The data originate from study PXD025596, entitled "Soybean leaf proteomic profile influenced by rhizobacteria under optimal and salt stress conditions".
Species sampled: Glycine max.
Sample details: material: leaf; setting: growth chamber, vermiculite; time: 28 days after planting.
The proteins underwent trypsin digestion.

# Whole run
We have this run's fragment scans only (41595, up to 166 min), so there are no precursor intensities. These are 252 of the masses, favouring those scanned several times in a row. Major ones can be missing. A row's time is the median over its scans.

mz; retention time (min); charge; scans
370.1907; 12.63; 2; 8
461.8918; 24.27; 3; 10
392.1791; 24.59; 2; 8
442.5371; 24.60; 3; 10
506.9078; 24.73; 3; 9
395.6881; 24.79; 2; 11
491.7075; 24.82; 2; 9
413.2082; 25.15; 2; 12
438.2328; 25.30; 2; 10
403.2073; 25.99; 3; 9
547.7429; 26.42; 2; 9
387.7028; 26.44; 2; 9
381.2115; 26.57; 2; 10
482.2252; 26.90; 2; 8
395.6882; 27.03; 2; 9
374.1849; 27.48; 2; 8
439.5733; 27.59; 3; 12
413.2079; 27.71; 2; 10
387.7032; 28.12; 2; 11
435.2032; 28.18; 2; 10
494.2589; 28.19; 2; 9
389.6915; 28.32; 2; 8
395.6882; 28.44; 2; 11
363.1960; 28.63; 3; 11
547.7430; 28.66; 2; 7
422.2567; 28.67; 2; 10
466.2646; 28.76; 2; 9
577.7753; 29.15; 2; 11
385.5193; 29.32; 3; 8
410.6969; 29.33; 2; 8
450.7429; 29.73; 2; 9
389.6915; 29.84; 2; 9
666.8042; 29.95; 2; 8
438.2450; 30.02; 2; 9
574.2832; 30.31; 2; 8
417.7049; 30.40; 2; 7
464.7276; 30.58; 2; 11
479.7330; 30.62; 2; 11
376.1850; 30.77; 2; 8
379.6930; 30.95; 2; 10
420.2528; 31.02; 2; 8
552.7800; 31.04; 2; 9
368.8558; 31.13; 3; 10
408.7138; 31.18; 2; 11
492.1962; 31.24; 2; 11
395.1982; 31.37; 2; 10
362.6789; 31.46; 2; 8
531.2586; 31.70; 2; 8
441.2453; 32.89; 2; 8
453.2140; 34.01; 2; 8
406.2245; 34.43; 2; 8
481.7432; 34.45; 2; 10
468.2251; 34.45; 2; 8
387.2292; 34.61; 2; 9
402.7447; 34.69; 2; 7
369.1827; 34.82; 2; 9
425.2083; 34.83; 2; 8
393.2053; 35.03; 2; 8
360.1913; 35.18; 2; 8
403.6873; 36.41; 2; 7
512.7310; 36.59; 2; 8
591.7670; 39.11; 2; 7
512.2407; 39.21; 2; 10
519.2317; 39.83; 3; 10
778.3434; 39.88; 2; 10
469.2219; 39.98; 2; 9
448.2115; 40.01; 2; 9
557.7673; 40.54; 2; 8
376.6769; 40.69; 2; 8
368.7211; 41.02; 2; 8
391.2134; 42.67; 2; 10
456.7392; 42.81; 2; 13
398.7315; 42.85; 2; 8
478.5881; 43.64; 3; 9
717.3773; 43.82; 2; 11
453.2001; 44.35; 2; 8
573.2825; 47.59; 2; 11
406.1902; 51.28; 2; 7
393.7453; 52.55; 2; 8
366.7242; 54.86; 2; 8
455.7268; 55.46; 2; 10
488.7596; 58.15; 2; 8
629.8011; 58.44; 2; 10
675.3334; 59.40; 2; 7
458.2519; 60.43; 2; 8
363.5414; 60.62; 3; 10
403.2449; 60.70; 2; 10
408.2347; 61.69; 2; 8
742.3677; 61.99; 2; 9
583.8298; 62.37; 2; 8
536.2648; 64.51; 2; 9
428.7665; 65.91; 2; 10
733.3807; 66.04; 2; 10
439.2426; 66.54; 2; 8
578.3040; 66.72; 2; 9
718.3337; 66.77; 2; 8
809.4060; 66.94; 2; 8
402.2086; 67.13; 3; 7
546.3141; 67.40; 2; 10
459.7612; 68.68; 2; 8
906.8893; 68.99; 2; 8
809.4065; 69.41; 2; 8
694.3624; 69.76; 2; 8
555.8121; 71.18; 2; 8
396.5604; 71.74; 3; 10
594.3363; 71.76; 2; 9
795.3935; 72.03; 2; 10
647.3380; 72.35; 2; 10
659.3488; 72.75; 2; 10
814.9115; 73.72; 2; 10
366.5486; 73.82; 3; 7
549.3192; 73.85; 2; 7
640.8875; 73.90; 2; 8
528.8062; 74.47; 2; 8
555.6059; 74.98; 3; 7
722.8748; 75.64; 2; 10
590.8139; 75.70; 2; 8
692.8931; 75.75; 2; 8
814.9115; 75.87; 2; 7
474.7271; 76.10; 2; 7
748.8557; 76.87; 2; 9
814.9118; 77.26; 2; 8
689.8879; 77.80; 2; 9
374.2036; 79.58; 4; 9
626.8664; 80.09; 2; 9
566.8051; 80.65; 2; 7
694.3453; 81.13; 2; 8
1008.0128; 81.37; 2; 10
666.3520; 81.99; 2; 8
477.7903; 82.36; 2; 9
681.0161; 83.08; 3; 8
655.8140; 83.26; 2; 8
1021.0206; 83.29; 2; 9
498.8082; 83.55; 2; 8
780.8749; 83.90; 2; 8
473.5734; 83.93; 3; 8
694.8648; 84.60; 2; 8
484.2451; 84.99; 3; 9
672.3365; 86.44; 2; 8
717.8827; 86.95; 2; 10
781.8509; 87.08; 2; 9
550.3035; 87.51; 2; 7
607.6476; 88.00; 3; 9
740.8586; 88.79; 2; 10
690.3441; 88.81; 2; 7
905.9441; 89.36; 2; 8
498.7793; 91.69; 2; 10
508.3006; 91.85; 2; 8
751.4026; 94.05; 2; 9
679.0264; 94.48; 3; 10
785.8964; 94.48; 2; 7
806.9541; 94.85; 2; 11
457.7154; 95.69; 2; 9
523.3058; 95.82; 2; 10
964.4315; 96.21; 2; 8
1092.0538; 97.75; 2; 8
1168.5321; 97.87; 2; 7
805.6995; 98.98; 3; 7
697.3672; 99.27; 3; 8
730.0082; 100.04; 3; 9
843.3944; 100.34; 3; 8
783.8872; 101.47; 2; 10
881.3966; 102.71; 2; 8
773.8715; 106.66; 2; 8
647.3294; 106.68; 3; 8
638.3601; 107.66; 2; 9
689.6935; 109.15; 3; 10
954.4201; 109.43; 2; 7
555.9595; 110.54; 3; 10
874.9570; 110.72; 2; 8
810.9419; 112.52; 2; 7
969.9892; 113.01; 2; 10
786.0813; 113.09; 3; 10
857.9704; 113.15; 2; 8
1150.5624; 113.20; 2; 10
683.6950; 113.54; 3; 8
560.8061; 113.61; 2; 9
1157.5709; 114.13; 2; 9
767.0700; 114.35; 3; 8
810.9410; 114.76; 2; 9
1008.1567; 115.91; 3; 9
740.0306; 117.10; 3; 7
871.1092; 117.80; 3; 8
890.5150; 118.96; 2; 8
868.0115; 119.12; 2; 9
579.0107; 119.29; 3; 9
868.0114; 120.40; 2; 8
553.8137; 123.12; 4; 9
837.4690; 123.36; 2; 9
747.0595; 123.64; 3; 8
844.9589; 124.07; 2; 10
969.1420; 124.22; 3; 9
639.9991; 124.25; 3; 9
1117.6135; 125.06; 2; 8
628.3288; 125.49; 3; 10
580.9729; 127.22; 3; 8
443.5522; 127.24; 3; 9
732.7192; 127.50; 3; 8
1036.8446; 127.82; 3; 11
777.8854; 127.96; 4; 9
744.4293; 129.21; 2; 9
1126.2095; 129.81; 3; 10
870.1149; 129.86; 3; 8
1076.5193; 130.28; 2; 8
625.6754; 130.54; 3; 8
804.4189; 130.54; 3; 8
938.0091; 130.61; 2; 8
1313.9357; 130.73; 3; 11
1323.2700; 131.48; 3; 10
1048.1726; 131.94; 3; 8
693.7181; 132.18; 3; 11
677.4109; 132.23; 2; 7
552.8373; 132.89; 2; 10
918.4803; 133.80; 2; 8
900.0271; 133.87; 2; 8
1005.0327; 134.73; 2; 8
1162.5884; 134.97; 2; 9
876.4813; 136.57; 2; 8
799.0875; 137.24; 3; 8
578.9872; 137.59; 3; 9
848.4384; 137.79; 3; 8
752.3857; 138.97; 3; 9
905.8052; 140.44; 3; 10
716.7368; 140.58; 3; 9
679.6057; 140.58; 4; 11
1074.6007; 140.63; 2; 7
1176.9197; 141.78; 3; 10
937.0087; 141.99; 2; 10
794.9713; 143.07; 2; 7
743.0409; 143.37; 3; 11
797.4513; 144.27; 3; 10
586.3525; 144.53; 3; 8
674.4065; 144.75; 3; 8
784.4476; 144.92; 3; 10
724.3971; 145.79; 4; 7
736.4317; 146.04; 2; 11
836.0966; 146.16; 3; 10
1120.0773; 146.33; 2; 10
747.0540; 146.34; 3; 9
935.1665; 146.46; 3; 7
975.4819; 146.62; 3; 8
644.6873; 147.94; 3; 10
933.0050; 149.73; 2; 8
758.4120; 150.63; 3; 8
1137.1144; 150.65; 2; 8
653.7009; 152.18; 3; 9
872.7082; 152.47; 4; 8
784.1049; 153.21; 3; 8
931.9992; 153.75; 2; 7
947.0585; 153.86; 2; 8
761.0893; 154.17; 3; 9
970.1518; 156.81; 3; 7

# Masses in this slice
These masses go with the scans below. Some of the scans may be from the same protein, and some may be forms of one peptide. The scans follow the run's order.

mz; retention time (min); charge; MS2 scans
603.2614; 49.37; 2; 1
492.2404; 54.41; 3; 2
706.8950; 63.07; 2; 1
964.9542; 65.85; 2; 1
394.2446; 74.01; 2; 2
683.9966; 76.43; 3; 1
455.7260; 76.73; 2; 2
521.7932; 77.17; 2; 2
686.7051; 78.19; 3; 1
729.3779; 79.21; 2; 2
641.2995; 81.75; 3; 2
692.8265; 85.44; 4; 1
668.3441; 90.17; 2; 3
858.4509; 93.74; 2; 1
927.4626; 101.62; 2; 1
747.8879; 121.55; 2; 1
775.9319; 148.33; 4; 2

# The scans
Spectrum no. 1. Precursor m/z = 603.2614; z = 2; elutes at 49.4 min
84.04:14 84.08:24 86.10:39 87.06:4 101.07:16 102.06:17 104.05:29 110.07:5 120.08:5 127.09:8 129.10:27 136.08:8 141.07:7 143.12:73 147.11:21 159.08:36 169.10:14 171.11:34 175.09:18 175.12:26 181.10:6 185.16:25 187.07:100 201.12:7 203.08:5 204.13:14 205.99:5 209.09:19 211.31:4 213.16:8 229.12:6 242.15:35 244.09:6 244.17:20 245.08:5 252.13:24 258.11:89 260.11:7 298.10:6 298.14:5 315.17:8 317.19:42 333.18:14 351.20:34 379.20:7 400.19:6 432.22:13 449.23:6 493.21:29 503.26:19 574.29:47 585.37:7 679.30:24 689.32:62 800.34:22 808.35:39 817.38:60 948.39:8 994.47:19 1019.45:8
Match: GEAMQDAADAAR
Confidence: 99%
Fragment annotation:
  84.04 imm(E-H2O)
  101.07 imm(Q)
  102.06 imm(E)
  104.05 imm(M)
  159.08 a2
  175.09 int(AM-CO)
  175.12 y1
  187.07 b2
  203.08 int(AM)
  244.09 int(QD)
  258.11 b3
  260.11 int(MQ)
  317.19 y3
  400.19 y8-H2O++
  432.22 y4
  503.26 y5
  574.29 y6
  689.32 y7
  800.34 y8-NH3
  817.38 y8
  1019.45 y10
Probably mixed in: EPAVESVC(+57.02)EGK [z=2] - y1 147.11, y2 204.13, b3 298.14, y3 333.18, y4 493.21, y7 808.35

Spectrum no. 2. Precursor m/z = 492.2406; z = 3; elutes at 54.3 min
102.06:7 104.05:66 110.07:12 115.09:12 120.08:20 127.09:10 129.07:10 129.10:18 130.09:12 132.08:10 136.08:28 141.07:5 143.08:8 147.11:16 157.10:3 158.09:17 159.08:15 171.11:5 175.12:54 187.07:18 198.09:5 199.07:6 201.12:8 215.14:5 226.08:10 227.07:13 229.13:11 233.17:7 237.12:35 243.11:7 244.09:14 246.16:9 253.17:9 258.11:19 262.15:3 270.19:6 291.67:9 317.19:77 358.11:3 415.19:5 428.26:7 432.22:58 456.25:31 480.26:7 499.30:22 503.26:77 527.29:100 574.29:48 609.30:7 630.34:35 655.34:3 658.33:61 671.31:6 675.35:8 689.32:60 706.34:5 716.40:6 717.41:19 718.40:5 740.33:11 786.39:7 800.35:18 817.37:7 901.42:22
Against scan 1, the neutral mass is about 269.19 Da heavier. Shared peaks include that scan's y1, y3, y4, y5, y6, y7 and y8. Shifted by that mass: scan 1's b2 to 456.25 (b4 here), b3 to 527.29 (b5 here).
Match: LRGEAMQDAADAAR
Confidence: 99%
Fragment annotation:
  102.06 imm(E)
  104.05 imm(M)
  115.09 int(AA-CO)
  127.09 b2-NH3++
  143.08 int(AA)
  158.09 y1-NH3
  159.08 int(GE-CO)
  175.12 y1
  187.07 int(GE)
  229.13 y2-NH3
  244.09 int(QD)
  246.16 y2
  253.17 b2-NH3
  258.11 int(GEA)
  270.19 b2
  317.19 y3
  415.19 y4-NH3
  428.26 a4
  432.22 y4
  456.25 b4
  499.30 a5
  503.26 y5
  527.29 b5
  574.29 y6
  630.34 a6
  658.33 b6
  671.31 y7-H2O
  689.32 y7
  786.39 b7
  800.35 y8-NH3
  817.37 y8
  901.42 b8

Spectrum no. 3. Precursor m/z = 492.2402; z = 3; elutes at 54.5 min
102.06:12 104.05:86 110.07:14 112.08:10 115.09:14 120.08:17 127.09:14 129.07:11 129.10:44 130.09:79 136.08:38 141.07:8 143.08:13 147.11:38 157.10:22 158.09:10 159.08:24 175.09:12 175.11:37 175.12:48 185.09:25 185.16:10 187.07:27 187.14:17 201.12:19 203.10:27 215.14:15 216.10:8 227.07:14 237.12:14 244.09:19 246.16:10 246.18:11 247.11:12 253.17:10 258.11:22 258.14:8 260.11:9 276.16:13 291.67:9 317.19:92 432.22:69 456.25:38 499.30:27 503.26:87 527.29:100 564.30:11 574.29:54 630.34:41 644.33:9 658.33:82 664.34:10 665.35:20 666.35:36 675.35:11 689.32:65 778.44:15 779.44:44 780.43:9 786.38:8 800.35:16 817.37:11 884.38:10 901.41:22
Same precursor as scan 2 and at about the same time. Recurring here: scan 2's y1, y2, y3, y4, y5, y6, y7 and y8.
Match: LRGEAMQDAADAAR
Confidence: 99%
Fragment annotation:
  102.06 imm(E)
  104.05 imm(M)
  115.09 int(AA-CO)
  127.09 b2-NH3++
  143.08 int(AA)
  158.09 y1-NH3
  159.08 int(GE-CO)
  175.12 y1
  187.07 int(GE)
  216.10 int(QD-CO)
  244.09 int(QD)
  246.16 y2
  253.17 b2-NH3
  258.11 int(GEA)
  260.11 int(MQ)
  317.19 y3
  432.22 y4
  456.25 b4
  499.30 a5
  503.26 y5
  527.29 b5
  574.29 y6
  630.34 a6
  658.33 b6
  689.32 y7
  800.35 y8-NH3
  817.37 y8
  884.38 b8-NH3
  901.41 b8

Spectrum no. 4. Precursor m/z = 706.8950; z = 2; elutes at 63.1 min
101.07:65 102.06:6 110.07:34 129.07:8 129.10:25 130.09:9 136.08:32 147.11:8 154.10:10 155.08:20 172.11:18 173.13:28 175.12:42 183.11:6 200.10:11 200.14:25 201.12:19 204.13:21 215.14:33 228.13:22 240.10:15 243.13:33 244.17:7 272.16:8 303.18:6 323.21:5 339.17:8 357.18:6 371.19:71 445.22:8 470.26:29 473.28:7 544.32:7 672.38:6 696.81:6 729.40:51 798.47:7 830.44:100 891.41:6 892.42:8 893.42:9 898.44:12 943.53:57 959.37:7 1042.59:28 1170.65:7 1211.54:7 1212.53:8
Match: IEQVITGQAAVQR
Confidence: 99%
Fragment annotation:
  101.07 imm(Q)
  102.06 imm(E)
  172.11 int(QA-CO)
  175.12 y1
  200.10 int(QA)
  200.14 int(QV-CO)
  215.14 a2
  228.13 int(QV)
  243.13 b2
  272.16 int(ITG)
  303.18 y2
  339.17 int(EQV-H2O)
  357.18 int(EQV)
  371.19 b3
  470.26 b4
  473.28 y4
  544.32 y5
  672.38 y6
  729.40 y7
  830.44 y8
  943.53 y9
  1042.59 y10
  1170.65 y11

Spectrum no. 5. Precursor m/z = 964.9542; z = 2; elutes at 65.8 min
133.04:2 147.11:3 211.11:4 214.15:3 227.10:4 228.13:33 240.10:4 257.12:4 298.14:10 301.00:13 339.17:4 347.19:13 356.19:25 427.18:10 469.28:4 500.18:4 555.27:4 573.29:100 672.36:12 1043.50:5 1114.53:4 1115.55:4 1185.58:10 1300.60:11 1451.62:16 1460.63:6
Match: VQQLC(+57.02)DAANQEVPEAEK
Confidence: 99%
Fragment annotation:
  133.04 imm(C(cam))
  147.11 y1
  211.11 b2-NH3
  227.10 int(PE)
  228.13 b2
  257.12 int(QQ)
  298.14 int(PEA)
  339.17 b3-NH3
  347.19 y3
  356.19 b3
  427.18 int(PEAE)
  469.28 b4
  555.27 y5-H2O
  573.29 y5
  672.36 y6
  1043.50 y9
  1114.53 y10
  1115.55 y10 isotope
  1185.58 y11
  1300.60 y12
  1460.63 y13

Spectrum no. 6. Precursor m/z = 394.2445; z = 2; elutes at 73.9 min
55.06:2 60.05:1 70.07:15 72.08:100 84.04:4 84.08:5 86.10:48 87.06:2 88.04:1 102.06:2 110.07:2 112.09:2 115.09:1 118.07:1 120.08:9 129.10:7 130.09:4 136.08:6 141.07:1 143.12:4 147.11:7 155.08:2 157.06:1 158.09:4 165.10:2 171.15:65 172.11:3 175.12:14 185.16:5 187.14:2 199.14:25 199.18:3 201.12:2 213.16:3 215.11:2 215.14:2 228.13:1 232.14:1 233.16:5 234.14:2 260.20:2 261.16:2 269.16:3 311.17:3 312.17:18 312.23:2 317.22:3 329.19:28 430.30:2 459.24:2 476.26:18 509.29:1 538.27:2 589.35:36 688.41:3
Match: VVLFPGR
Confidence: 75%
Other possibilities: VVIFPGR (confidence 20%)
Mass alone cannot separate the I and L versions.
Fragment annotation, assuming the first:
  70.07 imm(P)
  72.08 imm(V)
  86.10 imm(L/I)
  112.09 imm(R-NH3)
  120.08 imm(F)
  155.08 int(PG)
  158.09 y1-NH3
  171.15 a2
  175.12 y1
  185.16 int(VL-CO)
  199.14 b2
  213.16 int(VL)
  215.11 y2-NH3
  232.14 y2
  233.16 int(LF-CO)
  261.16 int(LF)
  312.17 y3-NH3
  312.23 b3
  329.19 y3
  459.24 y4-NH3
  476.26 y4
  589.35 y5
  688.41 y6

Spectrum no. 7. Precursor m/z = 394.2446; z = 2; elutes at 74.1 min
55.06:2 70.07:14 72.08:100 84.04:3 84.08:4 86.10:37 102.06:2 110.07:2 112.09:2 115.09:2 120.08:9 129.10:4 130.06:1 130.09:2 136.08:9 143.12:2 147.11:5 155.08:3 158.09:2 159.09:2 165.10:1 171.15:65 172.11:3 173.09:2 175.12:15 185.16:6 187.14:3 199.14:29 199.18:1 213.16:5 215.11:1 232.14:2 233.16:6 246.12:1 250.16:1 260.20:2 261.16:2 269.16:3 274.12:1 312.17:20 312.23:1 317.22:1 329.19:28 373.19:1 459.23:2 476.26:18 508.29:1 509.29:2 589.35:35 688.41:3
Match: VVLFPGR
Confidence: 75%
Other possibilities: VVIFPGR (confidence 20%)
Mass alone cannot separate the I and L versions.
Fragment annotation, assuming the first:
  70.07 imm(P)
  72.08 imm(V)
  86.10 imm(L/I)
  112.09 imm(R-NH3)
  120.08 imm(F)
  155.08 int(PG)
  158.09 y1-NH3
  171.15 a2
  175.12 y1
  185.16 int(VL-CO)
  199.14 b2
  213.16 int(VL)
  215.11 y2-NH3
  232.14 y2
  233.16 int(LF-CO)
  261.16 int(LF)
  312.17 y3-NH3
  312.23 b3
  329.19 y3
  459.23 y4-NH3
  476.26 y4
  589.35 y5
  688.41 y6

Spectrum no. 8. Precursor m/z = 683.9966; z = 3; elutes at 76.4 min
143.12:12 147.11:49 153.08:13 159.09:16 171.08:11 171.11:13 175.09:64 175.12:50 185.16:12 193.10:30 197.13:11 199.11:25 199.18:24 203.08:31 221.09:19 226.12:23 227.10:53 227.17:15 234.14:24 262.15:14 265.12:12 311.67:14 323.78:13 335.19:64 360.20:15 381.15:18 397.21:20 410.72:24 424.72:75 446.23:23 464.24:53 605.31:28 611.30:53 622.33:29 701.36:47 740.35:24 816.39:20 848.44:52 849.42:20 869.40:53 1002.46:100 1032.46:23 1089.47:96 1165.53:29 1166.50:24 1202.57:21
Match: KIHENPELGYEEFETSK
Confidence: 99%
Fragment annotation:
  143.12 int(LG-CO)
  147.11 y1
  171.11 int(LG)
  193.10 int(GY-CO)
  199.11 int(PE-CO)
  221.09 int(GY)
  227.10 int(PE)
  234.14 y2
  311.67 b5++
  335.19 y3
  360.20 b6++
  397.21 int(PELG)
  424.72 b7++
  446.23 y4-H2O
  464.24 y4
  605.31 b5-NH3
  611.30 y5
  622.33 b5
  701.36 b6-H2O
  740.35 y6
  848.44 b7
  869.40 y7
  1032.46 y8
  1089.47 y9
  1202.57 y10

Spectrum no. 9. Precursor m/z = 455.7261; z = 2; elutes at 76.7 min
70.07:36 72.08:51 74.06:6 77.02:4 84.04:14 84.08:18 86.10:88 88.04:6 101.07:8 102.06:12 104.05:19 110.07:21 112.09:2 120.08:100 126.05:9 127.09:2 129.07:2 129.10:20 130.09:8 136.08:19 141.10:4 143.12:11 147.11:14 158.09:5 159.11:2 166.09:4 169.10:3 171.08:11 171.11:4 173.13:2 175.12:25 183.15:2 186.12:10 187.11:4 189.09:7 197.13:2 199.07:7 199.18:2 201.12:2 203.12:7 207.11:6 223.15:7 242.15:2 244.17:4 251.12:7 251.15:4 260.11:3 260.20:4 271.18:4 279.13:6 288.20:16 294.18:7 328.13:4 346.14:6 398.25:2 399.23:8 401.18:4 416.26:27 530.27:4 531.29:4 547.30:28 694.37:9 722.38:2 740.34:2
Match: ESFMQLR
Confidence: 99%
Fragment annotation:
  84.04 imm(E-H2O)
  86.10 imm(L/I)
  101.07 imm(Q)
  102.06 a1
  104.05 imm(M)
  112.09 imm(R-NH3)
  120.08 imm(F)
  158.09 y1-NH3
  175.12 y1
  189.09 a2
  199.07 b2-H2O
  242.15 int(QL)
  260.11 int(MQ)
  271.18 y2-NH3
  288.20 y2
  346.14 b3-H2O
  398.25 y3-H2O
  399.23 y3-NH3
  416.26 y3
  530.27 y4-NH3
  547.30 y4
  694.37 y5

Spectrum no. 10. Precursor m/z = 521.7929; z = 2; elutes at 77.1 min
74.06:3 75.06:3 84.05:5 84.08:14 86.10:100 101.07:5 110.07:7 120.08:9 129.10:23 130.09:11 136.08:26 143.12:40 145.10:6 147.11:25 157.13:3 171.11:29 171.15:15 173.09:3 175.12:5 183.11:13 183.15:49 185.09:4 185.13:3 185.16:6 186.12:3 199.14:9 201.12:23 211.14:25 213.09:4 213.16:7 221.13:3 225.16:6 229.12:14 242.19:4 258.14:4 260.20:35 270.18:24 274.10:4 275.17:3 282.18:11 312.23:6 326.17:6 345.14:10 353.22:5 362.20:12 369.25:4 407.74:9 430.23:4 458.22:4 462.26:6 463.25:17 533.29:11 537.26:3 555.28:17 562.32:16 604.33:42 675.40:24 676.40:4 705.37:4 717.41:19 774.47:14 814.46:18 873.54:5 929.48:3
Match: IDPLAASDIK
Confidence: 99%
Fragment annotation:
  84.08 imm(K-NH3)
  86.10 imm(L/I)
  129.10 y1-H2O
  130.09 y1-NH3
  147.11 y1
  201.12 a2
  229.12 b2
  242.19 y2-H2O
  258.14 y5-H2O++
  260.20 y2
  274.10 int(ASD)
  282.18 int(PLA)
  326.17 b3
  345.14 int(AASD)
  353.22 int(PLAA)
  407.74 y8++
  462.26 y4
  533.29 y5
  555.28 int(PLAASD)
  604.33 y6
  717.41 y7
  814.46 y8
  929.48 y9
Probably mixed in: GIVVLVTSQK [z=2] - b2 171.11, b3 270.18, y2 275.17, y3 362.20, b4 369.25, y4 463.25, y5 562.32, y6 675.40, y7 774.47, y8 873.54

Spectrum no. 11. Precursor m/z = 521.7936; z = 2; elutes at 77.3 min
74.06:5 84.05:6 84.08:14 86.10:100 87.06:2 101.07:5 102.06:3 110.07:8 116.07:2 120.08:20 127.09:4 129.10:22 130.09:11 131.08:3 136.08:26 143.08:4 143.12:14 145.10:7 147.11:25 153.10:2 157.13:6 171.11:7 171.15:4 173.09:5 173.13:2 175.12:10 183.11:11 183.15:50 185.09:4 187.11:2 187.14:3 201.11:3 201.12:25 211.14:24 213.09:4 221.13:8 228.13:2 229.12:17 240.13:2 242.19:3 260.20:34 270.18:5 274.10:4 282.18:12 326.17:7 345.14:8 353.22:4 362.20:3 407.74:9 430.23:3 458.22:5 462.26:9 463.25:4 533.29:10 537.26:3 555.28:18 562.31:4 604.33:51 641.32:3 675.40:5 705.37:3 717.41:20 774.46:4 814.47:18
Same precursor as scan 10 and at about the same time. The peaks in common include that scan's y1, y2, y4, y5, y6, y7, y8 and y8++.
Match: IDPLAASDIK
Confidence: 99%
Fragment annotation:
  84.08 imm(K-NH3)
  86.10 imm(L/I)
  129.10 y1-H2O
  130.09 y1-NH3
  143.08 int(AA)
  147.11 y1
  183.15 int(PL-CO)
  185.09 int(DP-CO)
  201.12 a2
  211.14 int(PL)
  213.09 int(DP)
  229.12 b2
  242.19 y2-H2O
  260.20 y2
  274.10 int(ASD)
  282.18 int(PLA)
  326.17 b3
  345.14 int(AASD)
  353.22 int(PLAA)
  407.74 y8++
  462.26 y4
  533.29 y5
  555.28 int(PLAASD)
  604.33 y6
  717.41 y7
  814.47 y8

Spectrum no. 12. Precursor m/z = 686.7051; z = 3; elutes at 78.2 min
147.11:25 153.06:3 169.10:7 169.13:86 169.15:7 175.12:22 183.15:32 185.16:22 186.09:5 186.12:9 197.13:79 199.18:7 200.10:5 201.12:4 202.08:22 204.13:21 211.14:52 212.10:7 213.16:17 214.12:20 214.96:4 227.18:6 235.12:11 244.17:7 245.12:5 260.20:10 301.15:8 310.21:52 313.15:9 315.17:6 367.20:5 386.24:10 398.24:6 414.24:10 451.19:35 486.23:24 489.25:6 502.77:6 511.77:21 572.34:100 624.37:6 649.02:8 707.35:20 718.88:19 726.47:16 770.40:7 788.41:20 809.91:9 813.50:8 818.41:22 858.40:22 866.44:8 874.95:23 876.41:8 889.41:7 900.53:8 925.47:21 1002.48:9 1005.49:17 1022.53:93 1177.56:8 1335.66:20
Match: IPVISNVNAQPHTDPNTIK
Confidence: 99%
Fragment annotation:
  147.11 y1
  169.13 int(PV-CO)
  183.15 a2
  185.16 int(VI-CO)
  186.09 int(NA)
  186.12 int(NV-CO)
  197.13 int(PV)
  200.10 int(AQ)
  201.12 int(IS)
  202.08 int(SN)
  211.14 b2
  212.10 int(PN)
  213.16 int(VI)
  214.12 int(NV)
  235.12 int(PH)
  260.20 y2
  301.15 int(SNV)
  310.21 b3
  313.15 int(PNT)
  315.17 int(ISN)
  414.24 int(VISN)
  451.19 int(PHTD)
  502.77 y9-H2O++
  511.77 y9++
  572.34 y5
  624.37 b6
  770.40 y7-H2O
  788.41 y7
  809.91 y15-NH3++
  818.41 y15++
  866.44 y16-NH3++
  874.95 y16++
  925.47 y8
  1005.49 y9-NH3
  1022.53 y9
  1335.66 y12

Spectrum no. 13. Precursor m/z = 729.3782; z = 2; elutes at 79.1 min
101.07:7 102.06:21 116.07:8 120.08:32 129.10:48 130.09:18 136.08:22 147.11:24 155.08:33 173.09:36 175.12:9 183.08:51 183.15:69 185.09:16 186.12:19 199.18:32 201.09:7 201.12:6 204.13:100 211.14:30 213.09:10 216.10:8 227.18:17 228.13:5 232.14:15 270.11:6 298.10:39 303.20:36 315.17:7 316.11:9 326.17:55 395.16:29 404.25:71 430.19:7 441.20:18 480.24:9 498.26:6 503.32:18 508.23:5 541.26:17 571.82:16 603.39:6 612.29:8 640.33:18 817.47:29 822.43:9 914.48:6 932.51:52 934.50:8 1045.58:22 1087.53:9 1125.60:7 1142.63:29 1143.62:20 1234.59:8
Match: EADPLDSQVVTVGK
Confidence: 99%
Fragment annotation:
  101.07 imm(Q)
  102.06 a1
  129.10 y1-H2O
  130.09 y1-NH3
  147.11 y1
  173.09 a2
  183.08 b2-H2O
  183.15 int(PL-CO)
  185.09 int(DP-CO)
  186.12 y2-H2O
  201.09 b2
  201.12 int(VT)
  204.13 y2
  211.14 int(PL)
  213.09 int(DP)
  216.10 int(SQ)
  228.13 int(QV)
  298.10 b3-H2O
  303.20 y3
  315.17 int(SQV)
  316.11 b3
  326.17 int(DPL)
  395.16 b4-H2O
  404.25 y4
  430.19 int(DSQV)
  441.20 int(DPLD)
  503.32 y5
  508.23 b5-H2O
  541.26 int(PLDSQ)
  571.82 y11++
  640.33 int(PLDSQV)
  817.47 y8
  914.48 y9-H2O
  932.51 y9
  1045.58 y10
  1125.60 y11-NH3
  1142.63 y11

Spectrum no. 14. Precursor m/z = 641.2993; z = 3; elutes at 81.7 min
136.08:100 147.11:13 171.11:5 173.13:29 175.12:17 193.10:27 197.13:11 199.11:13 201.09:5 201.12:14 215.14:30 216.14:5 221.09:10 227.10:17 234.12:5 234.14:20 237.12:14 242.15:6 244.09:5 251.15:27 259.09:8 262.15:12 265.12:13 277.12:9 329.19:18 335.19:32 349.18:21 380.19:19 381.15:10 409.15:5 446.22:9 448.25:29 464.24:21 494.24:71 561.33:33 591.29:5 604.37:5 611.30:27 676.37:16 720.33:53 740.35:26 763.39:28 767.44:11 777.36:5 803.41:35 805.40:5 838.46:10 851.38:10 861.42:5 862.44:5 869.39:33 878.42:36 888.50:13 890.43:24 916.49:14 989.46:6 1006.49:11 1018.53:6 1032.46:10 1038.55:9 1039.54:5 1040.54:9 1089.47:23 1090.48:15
Against scan 8, the neutral mass is about 128.09 Da lighter. The peaks in common include that scan's y2, y3, y4, y5, y6, y7, y8 and y9. Shifted by that mass: that scan's b5 to 494.24 (b4 here), b7 to 720.33 (b6 here).
Match: IHENPELGYEEFETSK
Confidence: 99%
Fragment annotation:
  136.08 imm(Y)
  147.11 y1
  171.11 int(LG)
  193.10 int(GY-CO)
  199.11 int(PE-CO)
  216.14 y2-H2O
  221.09 int(GY)
  227.10 int(PE)
  234.14 y2
  244.09 int(EN)
  251.15 b2
  277.12 int(EF)
  335.19 y3
  380.19 b3
  381.15 int(HEN)
  446.22 y4-H2O
  464.24 y4
  494.24 b4
  591.29 b5
  611.30 y5
  720.33 b6
  740.35 y6
  851.38 y7-H2O
  862.44 a8
  869.39 y7
  890.43 b8
  1032.46 y8
  1089.47 y9

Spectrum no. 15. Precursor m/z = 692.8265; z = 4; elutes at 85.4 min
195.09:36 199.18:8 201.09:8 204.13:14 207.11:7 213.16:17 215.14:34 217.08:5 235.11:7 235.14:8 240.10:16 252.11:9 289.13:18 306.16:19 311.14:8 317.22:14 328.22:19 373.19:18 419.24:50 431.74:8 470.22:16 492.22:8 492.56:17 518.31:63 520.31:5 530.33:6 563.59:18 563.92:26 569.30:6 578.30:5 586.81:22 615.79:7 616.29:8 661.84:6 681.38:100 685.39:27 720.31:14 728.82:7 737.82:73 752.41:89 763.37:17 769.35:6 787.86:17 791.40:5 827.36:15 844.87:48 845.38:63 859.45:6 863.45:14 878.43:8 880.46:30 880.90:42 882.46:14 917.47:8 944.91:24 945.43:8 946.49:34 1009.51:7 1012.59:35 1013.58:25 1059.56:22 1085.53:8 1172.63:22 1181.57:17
Match: GHGFAHRPGSPEEDVDAEQAYVIMR
Confidence: 99%
Fragment annotation:
  195.09 b2
  201.09 int(AE)
  207.11 int(AY-CO)
  213.16 int(VI)
  235.11 int(AY)
  252.11 b3
  289.13 y2-NH3
  306.16 y2
  373.19 b7-H2O++
  419.24 y3
  470.22 b5
  492.22 b14+++
  518.31 y4
  563.59 b16+++
  615.79 b12++
  616.29 b12++ isotope
  681.38 y5
  728.82 b14-H2O++
  737.82 b14++
  752.41 y6
  763.37 b7
  844.87 b16++
  845.38 b16++ isotope
  863.45 y7-NH3
  880.46 y7
  944.91 b18++
  1009.51 y8

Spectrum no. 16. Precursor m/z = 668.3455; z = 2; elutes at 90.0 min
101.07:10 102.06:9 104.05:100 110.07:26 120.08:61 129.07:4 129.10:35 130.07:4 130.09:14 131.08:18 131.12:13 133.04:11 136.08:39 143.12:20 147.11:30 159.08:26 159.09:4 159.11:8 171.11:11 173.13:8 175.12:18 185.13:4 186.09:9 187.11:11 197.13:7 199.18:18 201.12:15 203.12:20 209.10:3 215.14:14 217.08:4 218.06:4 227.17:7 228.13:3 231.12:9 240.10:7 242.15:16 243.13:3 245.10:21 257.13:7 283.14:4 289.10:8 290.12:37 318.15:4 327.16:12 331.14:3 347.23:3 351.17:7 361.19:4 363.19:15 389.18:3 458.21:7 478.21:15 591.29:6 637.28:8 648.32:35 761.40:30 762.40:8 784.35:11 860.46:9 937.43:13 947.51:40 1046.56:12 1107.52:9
Match: SAMVSVIGLDSEK
Confidence: 99%
Fragment annotation:
  102.06 imm(E)
  104.05 imm(M)
  129.10 y1-H2O
  130.09 y1-NH3
  131.08 a2
  143.12 int(IG-CO)
  147.11 y1
  159.08 b2
  159.11 int(VS-CO)
  171.11 int(IG)
  187.11 int(VS)
  203.12 int(MV-CO)
  217.08 int(SE)
  231.12 int(MV)
  290.12 b3
  318.15 int(MVS)
  361.19 a4
  363.19 y3
  389.18 b4
  458.21 b5-H2O
  478.21 y4
  591.29 y5
  648.32 y6
  761.40 y7
  860.46 y8
  947.51 y9
  1046.56 y10

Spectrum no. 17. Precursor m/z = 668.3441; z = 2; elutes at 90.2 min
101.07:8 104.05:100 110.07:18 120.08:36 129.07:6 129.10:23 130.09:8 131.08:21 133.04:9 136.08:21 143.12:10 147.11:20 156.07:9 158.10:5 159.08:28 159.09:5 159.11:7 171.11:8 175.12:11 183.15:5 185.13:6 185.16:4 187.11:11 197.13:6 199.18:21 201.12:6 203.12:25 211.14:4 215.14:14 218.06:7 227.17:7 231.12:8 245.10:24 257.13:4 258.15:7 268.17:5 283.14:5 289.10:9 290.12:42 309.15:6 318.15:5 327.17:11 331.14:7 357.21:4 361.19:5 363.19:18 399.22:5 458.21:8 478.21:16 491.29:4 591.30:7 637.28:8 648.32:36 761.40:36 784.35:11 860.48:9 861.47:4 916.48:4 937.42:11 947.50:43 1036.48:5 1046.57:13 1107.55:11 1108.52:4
The same precursor as scan 16 and at about the same time. Recurring here: that scan's y3, y4, y5, y6, y7, y8, y9 and y10.
Match: SAMVSVIGLDSEK
Confidence: 99%
Fragment annotation:
  104.05 imm(M)
  129.10 y1-H2O
  130.09 y1-NH3
  131.08 a2
  143.12 int(IG-CO)
  147.11 y1
  159.08 b2
  159.11 int(VS-CO)
  171.11 int(IG)
  187.11 int(VS)
  203.12 int(MV-CO)
  231.12 int(MV)
  258.15 y2-H2O
  290.12 b3
  318.15 int(MVS)
  357.21 int(SVIG)
  363.19 y3
  458.21 b5-H2O
  478.21 y4
  591.30 y5
  648.32 y6
  761.40 y7
  860.48 y8
  947.50 y9
  1046.57 y10

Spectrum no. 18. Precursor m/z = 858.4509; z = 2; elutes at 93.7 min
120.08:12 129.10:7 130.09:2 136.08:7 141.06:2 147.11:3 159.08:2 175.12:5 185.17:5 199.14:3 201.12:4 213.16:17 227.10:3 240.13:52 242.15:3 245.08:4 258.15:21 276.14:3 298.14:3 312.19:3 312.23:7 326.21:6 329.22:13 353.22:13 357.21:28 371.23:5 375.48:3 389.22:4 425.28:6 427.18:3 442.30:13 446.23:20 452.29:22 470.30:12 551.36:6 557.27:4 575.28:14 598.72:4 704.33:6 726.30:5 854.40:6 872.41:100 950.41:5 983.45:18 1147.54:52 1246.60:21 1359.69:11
Match: GTVVLVFQPAEEGGGGAK
Confidence: 99%
Fragment annotation:
  120.08 imm(F)
  129.10 y1-H2O
  130.09 y1-NH3
  141.06 b2-H2O
  147.11 y1
  159.08 b2
  185.17 int(VL-CO)
  199.14 int(VV)
  201.12 y2-NH3
  213.16 int(VL)
  240.13 b3-H2O
  258.15 b3
  276.14 int(FQ)
  298.14 int(PAE)
  312.23 int(VVL)
  329.22 a4
  357.21 b4
  389.22 y5
  427.18 int(PAEE)
  442.30 a5
  446.23 y6
  452.29 b5-H2O
  470.30 b5
  551.36 b6-H2O
  557.27 y7-H2O
  575.28 y7
  704.33 y8
  854.40 y10-H2O
  872.41 y10
  983.45 y11-NH3
  1147.54 y12
  1246.60 y13
  1359.69 y14

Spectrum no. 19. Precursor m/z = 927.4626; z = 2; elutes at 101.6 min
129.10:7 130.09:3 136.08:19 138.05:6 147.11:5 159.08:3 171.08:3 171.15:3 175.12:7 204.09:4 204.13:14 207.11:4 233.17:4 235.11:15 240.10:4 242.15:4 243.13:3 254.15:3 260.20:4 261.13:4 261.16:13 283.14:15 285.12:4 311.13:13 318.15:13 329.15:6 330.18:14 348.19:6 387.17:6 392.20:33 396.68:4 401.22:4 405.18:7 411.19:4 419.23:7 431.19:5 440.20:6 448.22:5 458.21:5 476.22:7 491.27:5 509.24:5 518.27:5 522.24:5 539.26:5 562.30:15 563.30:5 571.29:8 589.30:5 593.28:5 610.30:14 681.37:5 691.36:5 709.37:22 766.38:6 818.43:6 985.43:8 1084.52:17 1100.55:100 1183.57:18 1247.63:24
Match: ASTSFLFPGQGAQAVGMGK
Confidence: 99%
Fragment annotation:
  129.10 y1-H2O
  130.09 y1-NH3
  147.11 y1
  159.08 b2
  204.13 y2
  207.11 int(SF-CO)
  233.17 int(FL-CO)
  235.11 int(SF)
  261.16 int(FL)
  283.14 int(PGQ)
  318.15 y3-NH3
  329.15 b4-H2O
  330.18 int(SFL-H2O)
  348.19 int(SFL)
  392.20 y4
  476.22 b5-H2O
  491.27 y5
  539.26 int(PGQGAQ)
  562.30 y6
  589.30 b6-H2O
  1100.55 y12
  1247.63 y13

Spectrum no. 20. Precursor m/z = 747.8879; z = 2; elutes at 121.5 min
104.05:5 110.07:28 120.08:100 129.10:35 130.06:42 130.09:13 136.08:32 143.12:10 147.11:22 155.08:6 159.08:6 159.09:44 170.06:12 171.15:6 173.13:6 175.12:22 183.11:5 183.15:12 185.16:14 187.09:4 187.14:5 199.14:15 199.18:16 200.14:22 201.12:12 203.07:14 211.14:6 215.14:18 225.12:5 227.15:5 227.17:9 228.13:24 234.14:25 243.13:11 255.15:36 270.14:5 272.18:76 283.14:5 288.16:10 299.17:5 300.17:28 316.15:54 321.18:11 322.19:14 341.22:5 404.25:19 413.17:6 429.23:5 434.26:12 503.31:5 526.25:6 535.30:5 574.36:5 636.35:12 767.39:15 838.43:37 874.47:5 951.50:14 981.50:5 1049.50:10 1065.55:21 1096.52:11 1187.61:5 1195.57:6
Match: WLVDEFMAVGISK
Confidence: 99%
Fragment annotation:
  104.05 imm(M)
  120.08 imm(F)
  129.10 y1-H2O
  130.09 y1-NH3
  147.11 y1
  159.09 imm(W)
  228.13 int(AVG)
  234.14 y2
  272.18 a2
  300.17 b2
  341.22 int(AVGI)
  404.25 y4
  503.31 y5
  574.36 y6
  981.50 y9
  1096.52 y10
Probably mixed in: SDLLNIAMTTLSSK [z=2] - b2 203.07, b3 316.15, y3 321.18, b4 429.23, y4 434.26, y5 535.30, y6 636.35, y8 838.43

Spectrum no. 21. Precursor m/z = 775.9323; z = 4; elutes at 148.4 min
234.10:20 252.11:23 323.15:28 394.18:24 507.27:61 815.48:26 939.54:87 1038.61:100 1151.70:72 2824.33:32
Match: GGHAAIPQHSIDPILAASNVIVSLQHIVSR
Confidence: 60%
Other possibilities: other (confidence 40%)
Fragment annotation:
  234.10 b3-H2O
  252.11 b3
  323.15 b4
  394.18 b5
  507.27 b6
  939.54 y8
  1038.61 y9
  1151.70 y10

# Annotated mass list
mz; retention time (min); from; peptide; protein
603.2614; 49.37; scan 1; GEAMQDAADAAR; MT2
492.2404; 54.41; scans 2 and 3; LRGEAMQDAADAAR; MT2
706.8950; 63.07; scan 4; IEQVITGQAAVQR; Peptidase M20 dimerisation domain-containing protein (I1M5E5)
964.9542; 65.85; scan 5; VQQLC(+57.02)DAANQEVPEAEK; MT2
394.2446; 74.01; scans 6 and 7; VVLFPGR (I or L uncertain); Carboxymethylenebutenolidase homolog (I1KFZ9)
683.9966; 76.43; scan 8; KIHENPELGYEEFETSK; Peptidase M20 dimerisation domain-containing protein (I1M5E5)
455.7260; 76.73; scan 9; ESFMQLR; Peptidase M20 dimerisation domain-containing protein (I1M5E5)
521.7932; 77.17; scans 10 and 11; IDPLAASDIK; Carboxymethylenebutenolidase homolog (I1KFZ9)
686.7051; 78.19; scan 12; IPVISNVNAQPHTDPNTIK; MT2
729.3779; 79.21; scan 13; EADPLDSQVVTVGK; Peptidase M20 dimerisation domain-containing protein (I1M5E5)
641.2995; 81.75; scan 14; IHENPELGYEEFETSK; Peptidase M20 dimerisation domain-containing protein (I1M5E5)
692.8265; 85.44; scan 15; GHGFAHRPGSPEEDVDAEQAYVIMR; Carboxymethylenebutenolidase homolog (I1KFZ9)
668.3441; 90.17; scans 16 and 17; SAMVSVIGLDSEK; MT2
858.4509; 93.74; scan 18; GTVVLVFQPAEEGGGGAK; Peptidase M20 dimerisation domain-containing protein (I1M5E5)
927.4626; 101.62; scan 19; ASTSFLFPGQGAQAVGMGK; MT2
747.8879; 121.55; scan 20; WLVDEFMAVGISK; Carboxymethylenebutenolidase homolog (I1KFZ9)
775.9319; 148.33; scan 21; GGHAAIPQHSIDPILAASNVIVSLQHIVSR (uncertain); Peptidase M20 dimerisation domain-containing protein (I1M5E5), if the peptide is right

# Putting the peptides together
- Scans 1, 2, 3, 5, 12, 16, 17 and 19: 6 peptides of Malonyltransferase (MT2, I1MZV4). These scans cover residues 53-71, 171-214 and 285-303 of its 358 residues.
- Scans 4, 8, 9, 13, 14 and 18: 6 peptides of Peptidase M20 dimerisation domain-containing protein (LOC100794121, I1M5E5). These scans cover residues 57-73, 162-179, 259-272, 298-304 and 307-319 of its 444 residues. Scan 21 may belong here too.
- Scans 6, 7, 10, 11, 15 and 20: 4 peptides of Carboxymethylenebutenolidase homolog (LOC100796954, I1KFZ9). These scans cover residues 180-192, 229-238 and 270-301 of its 310 residues.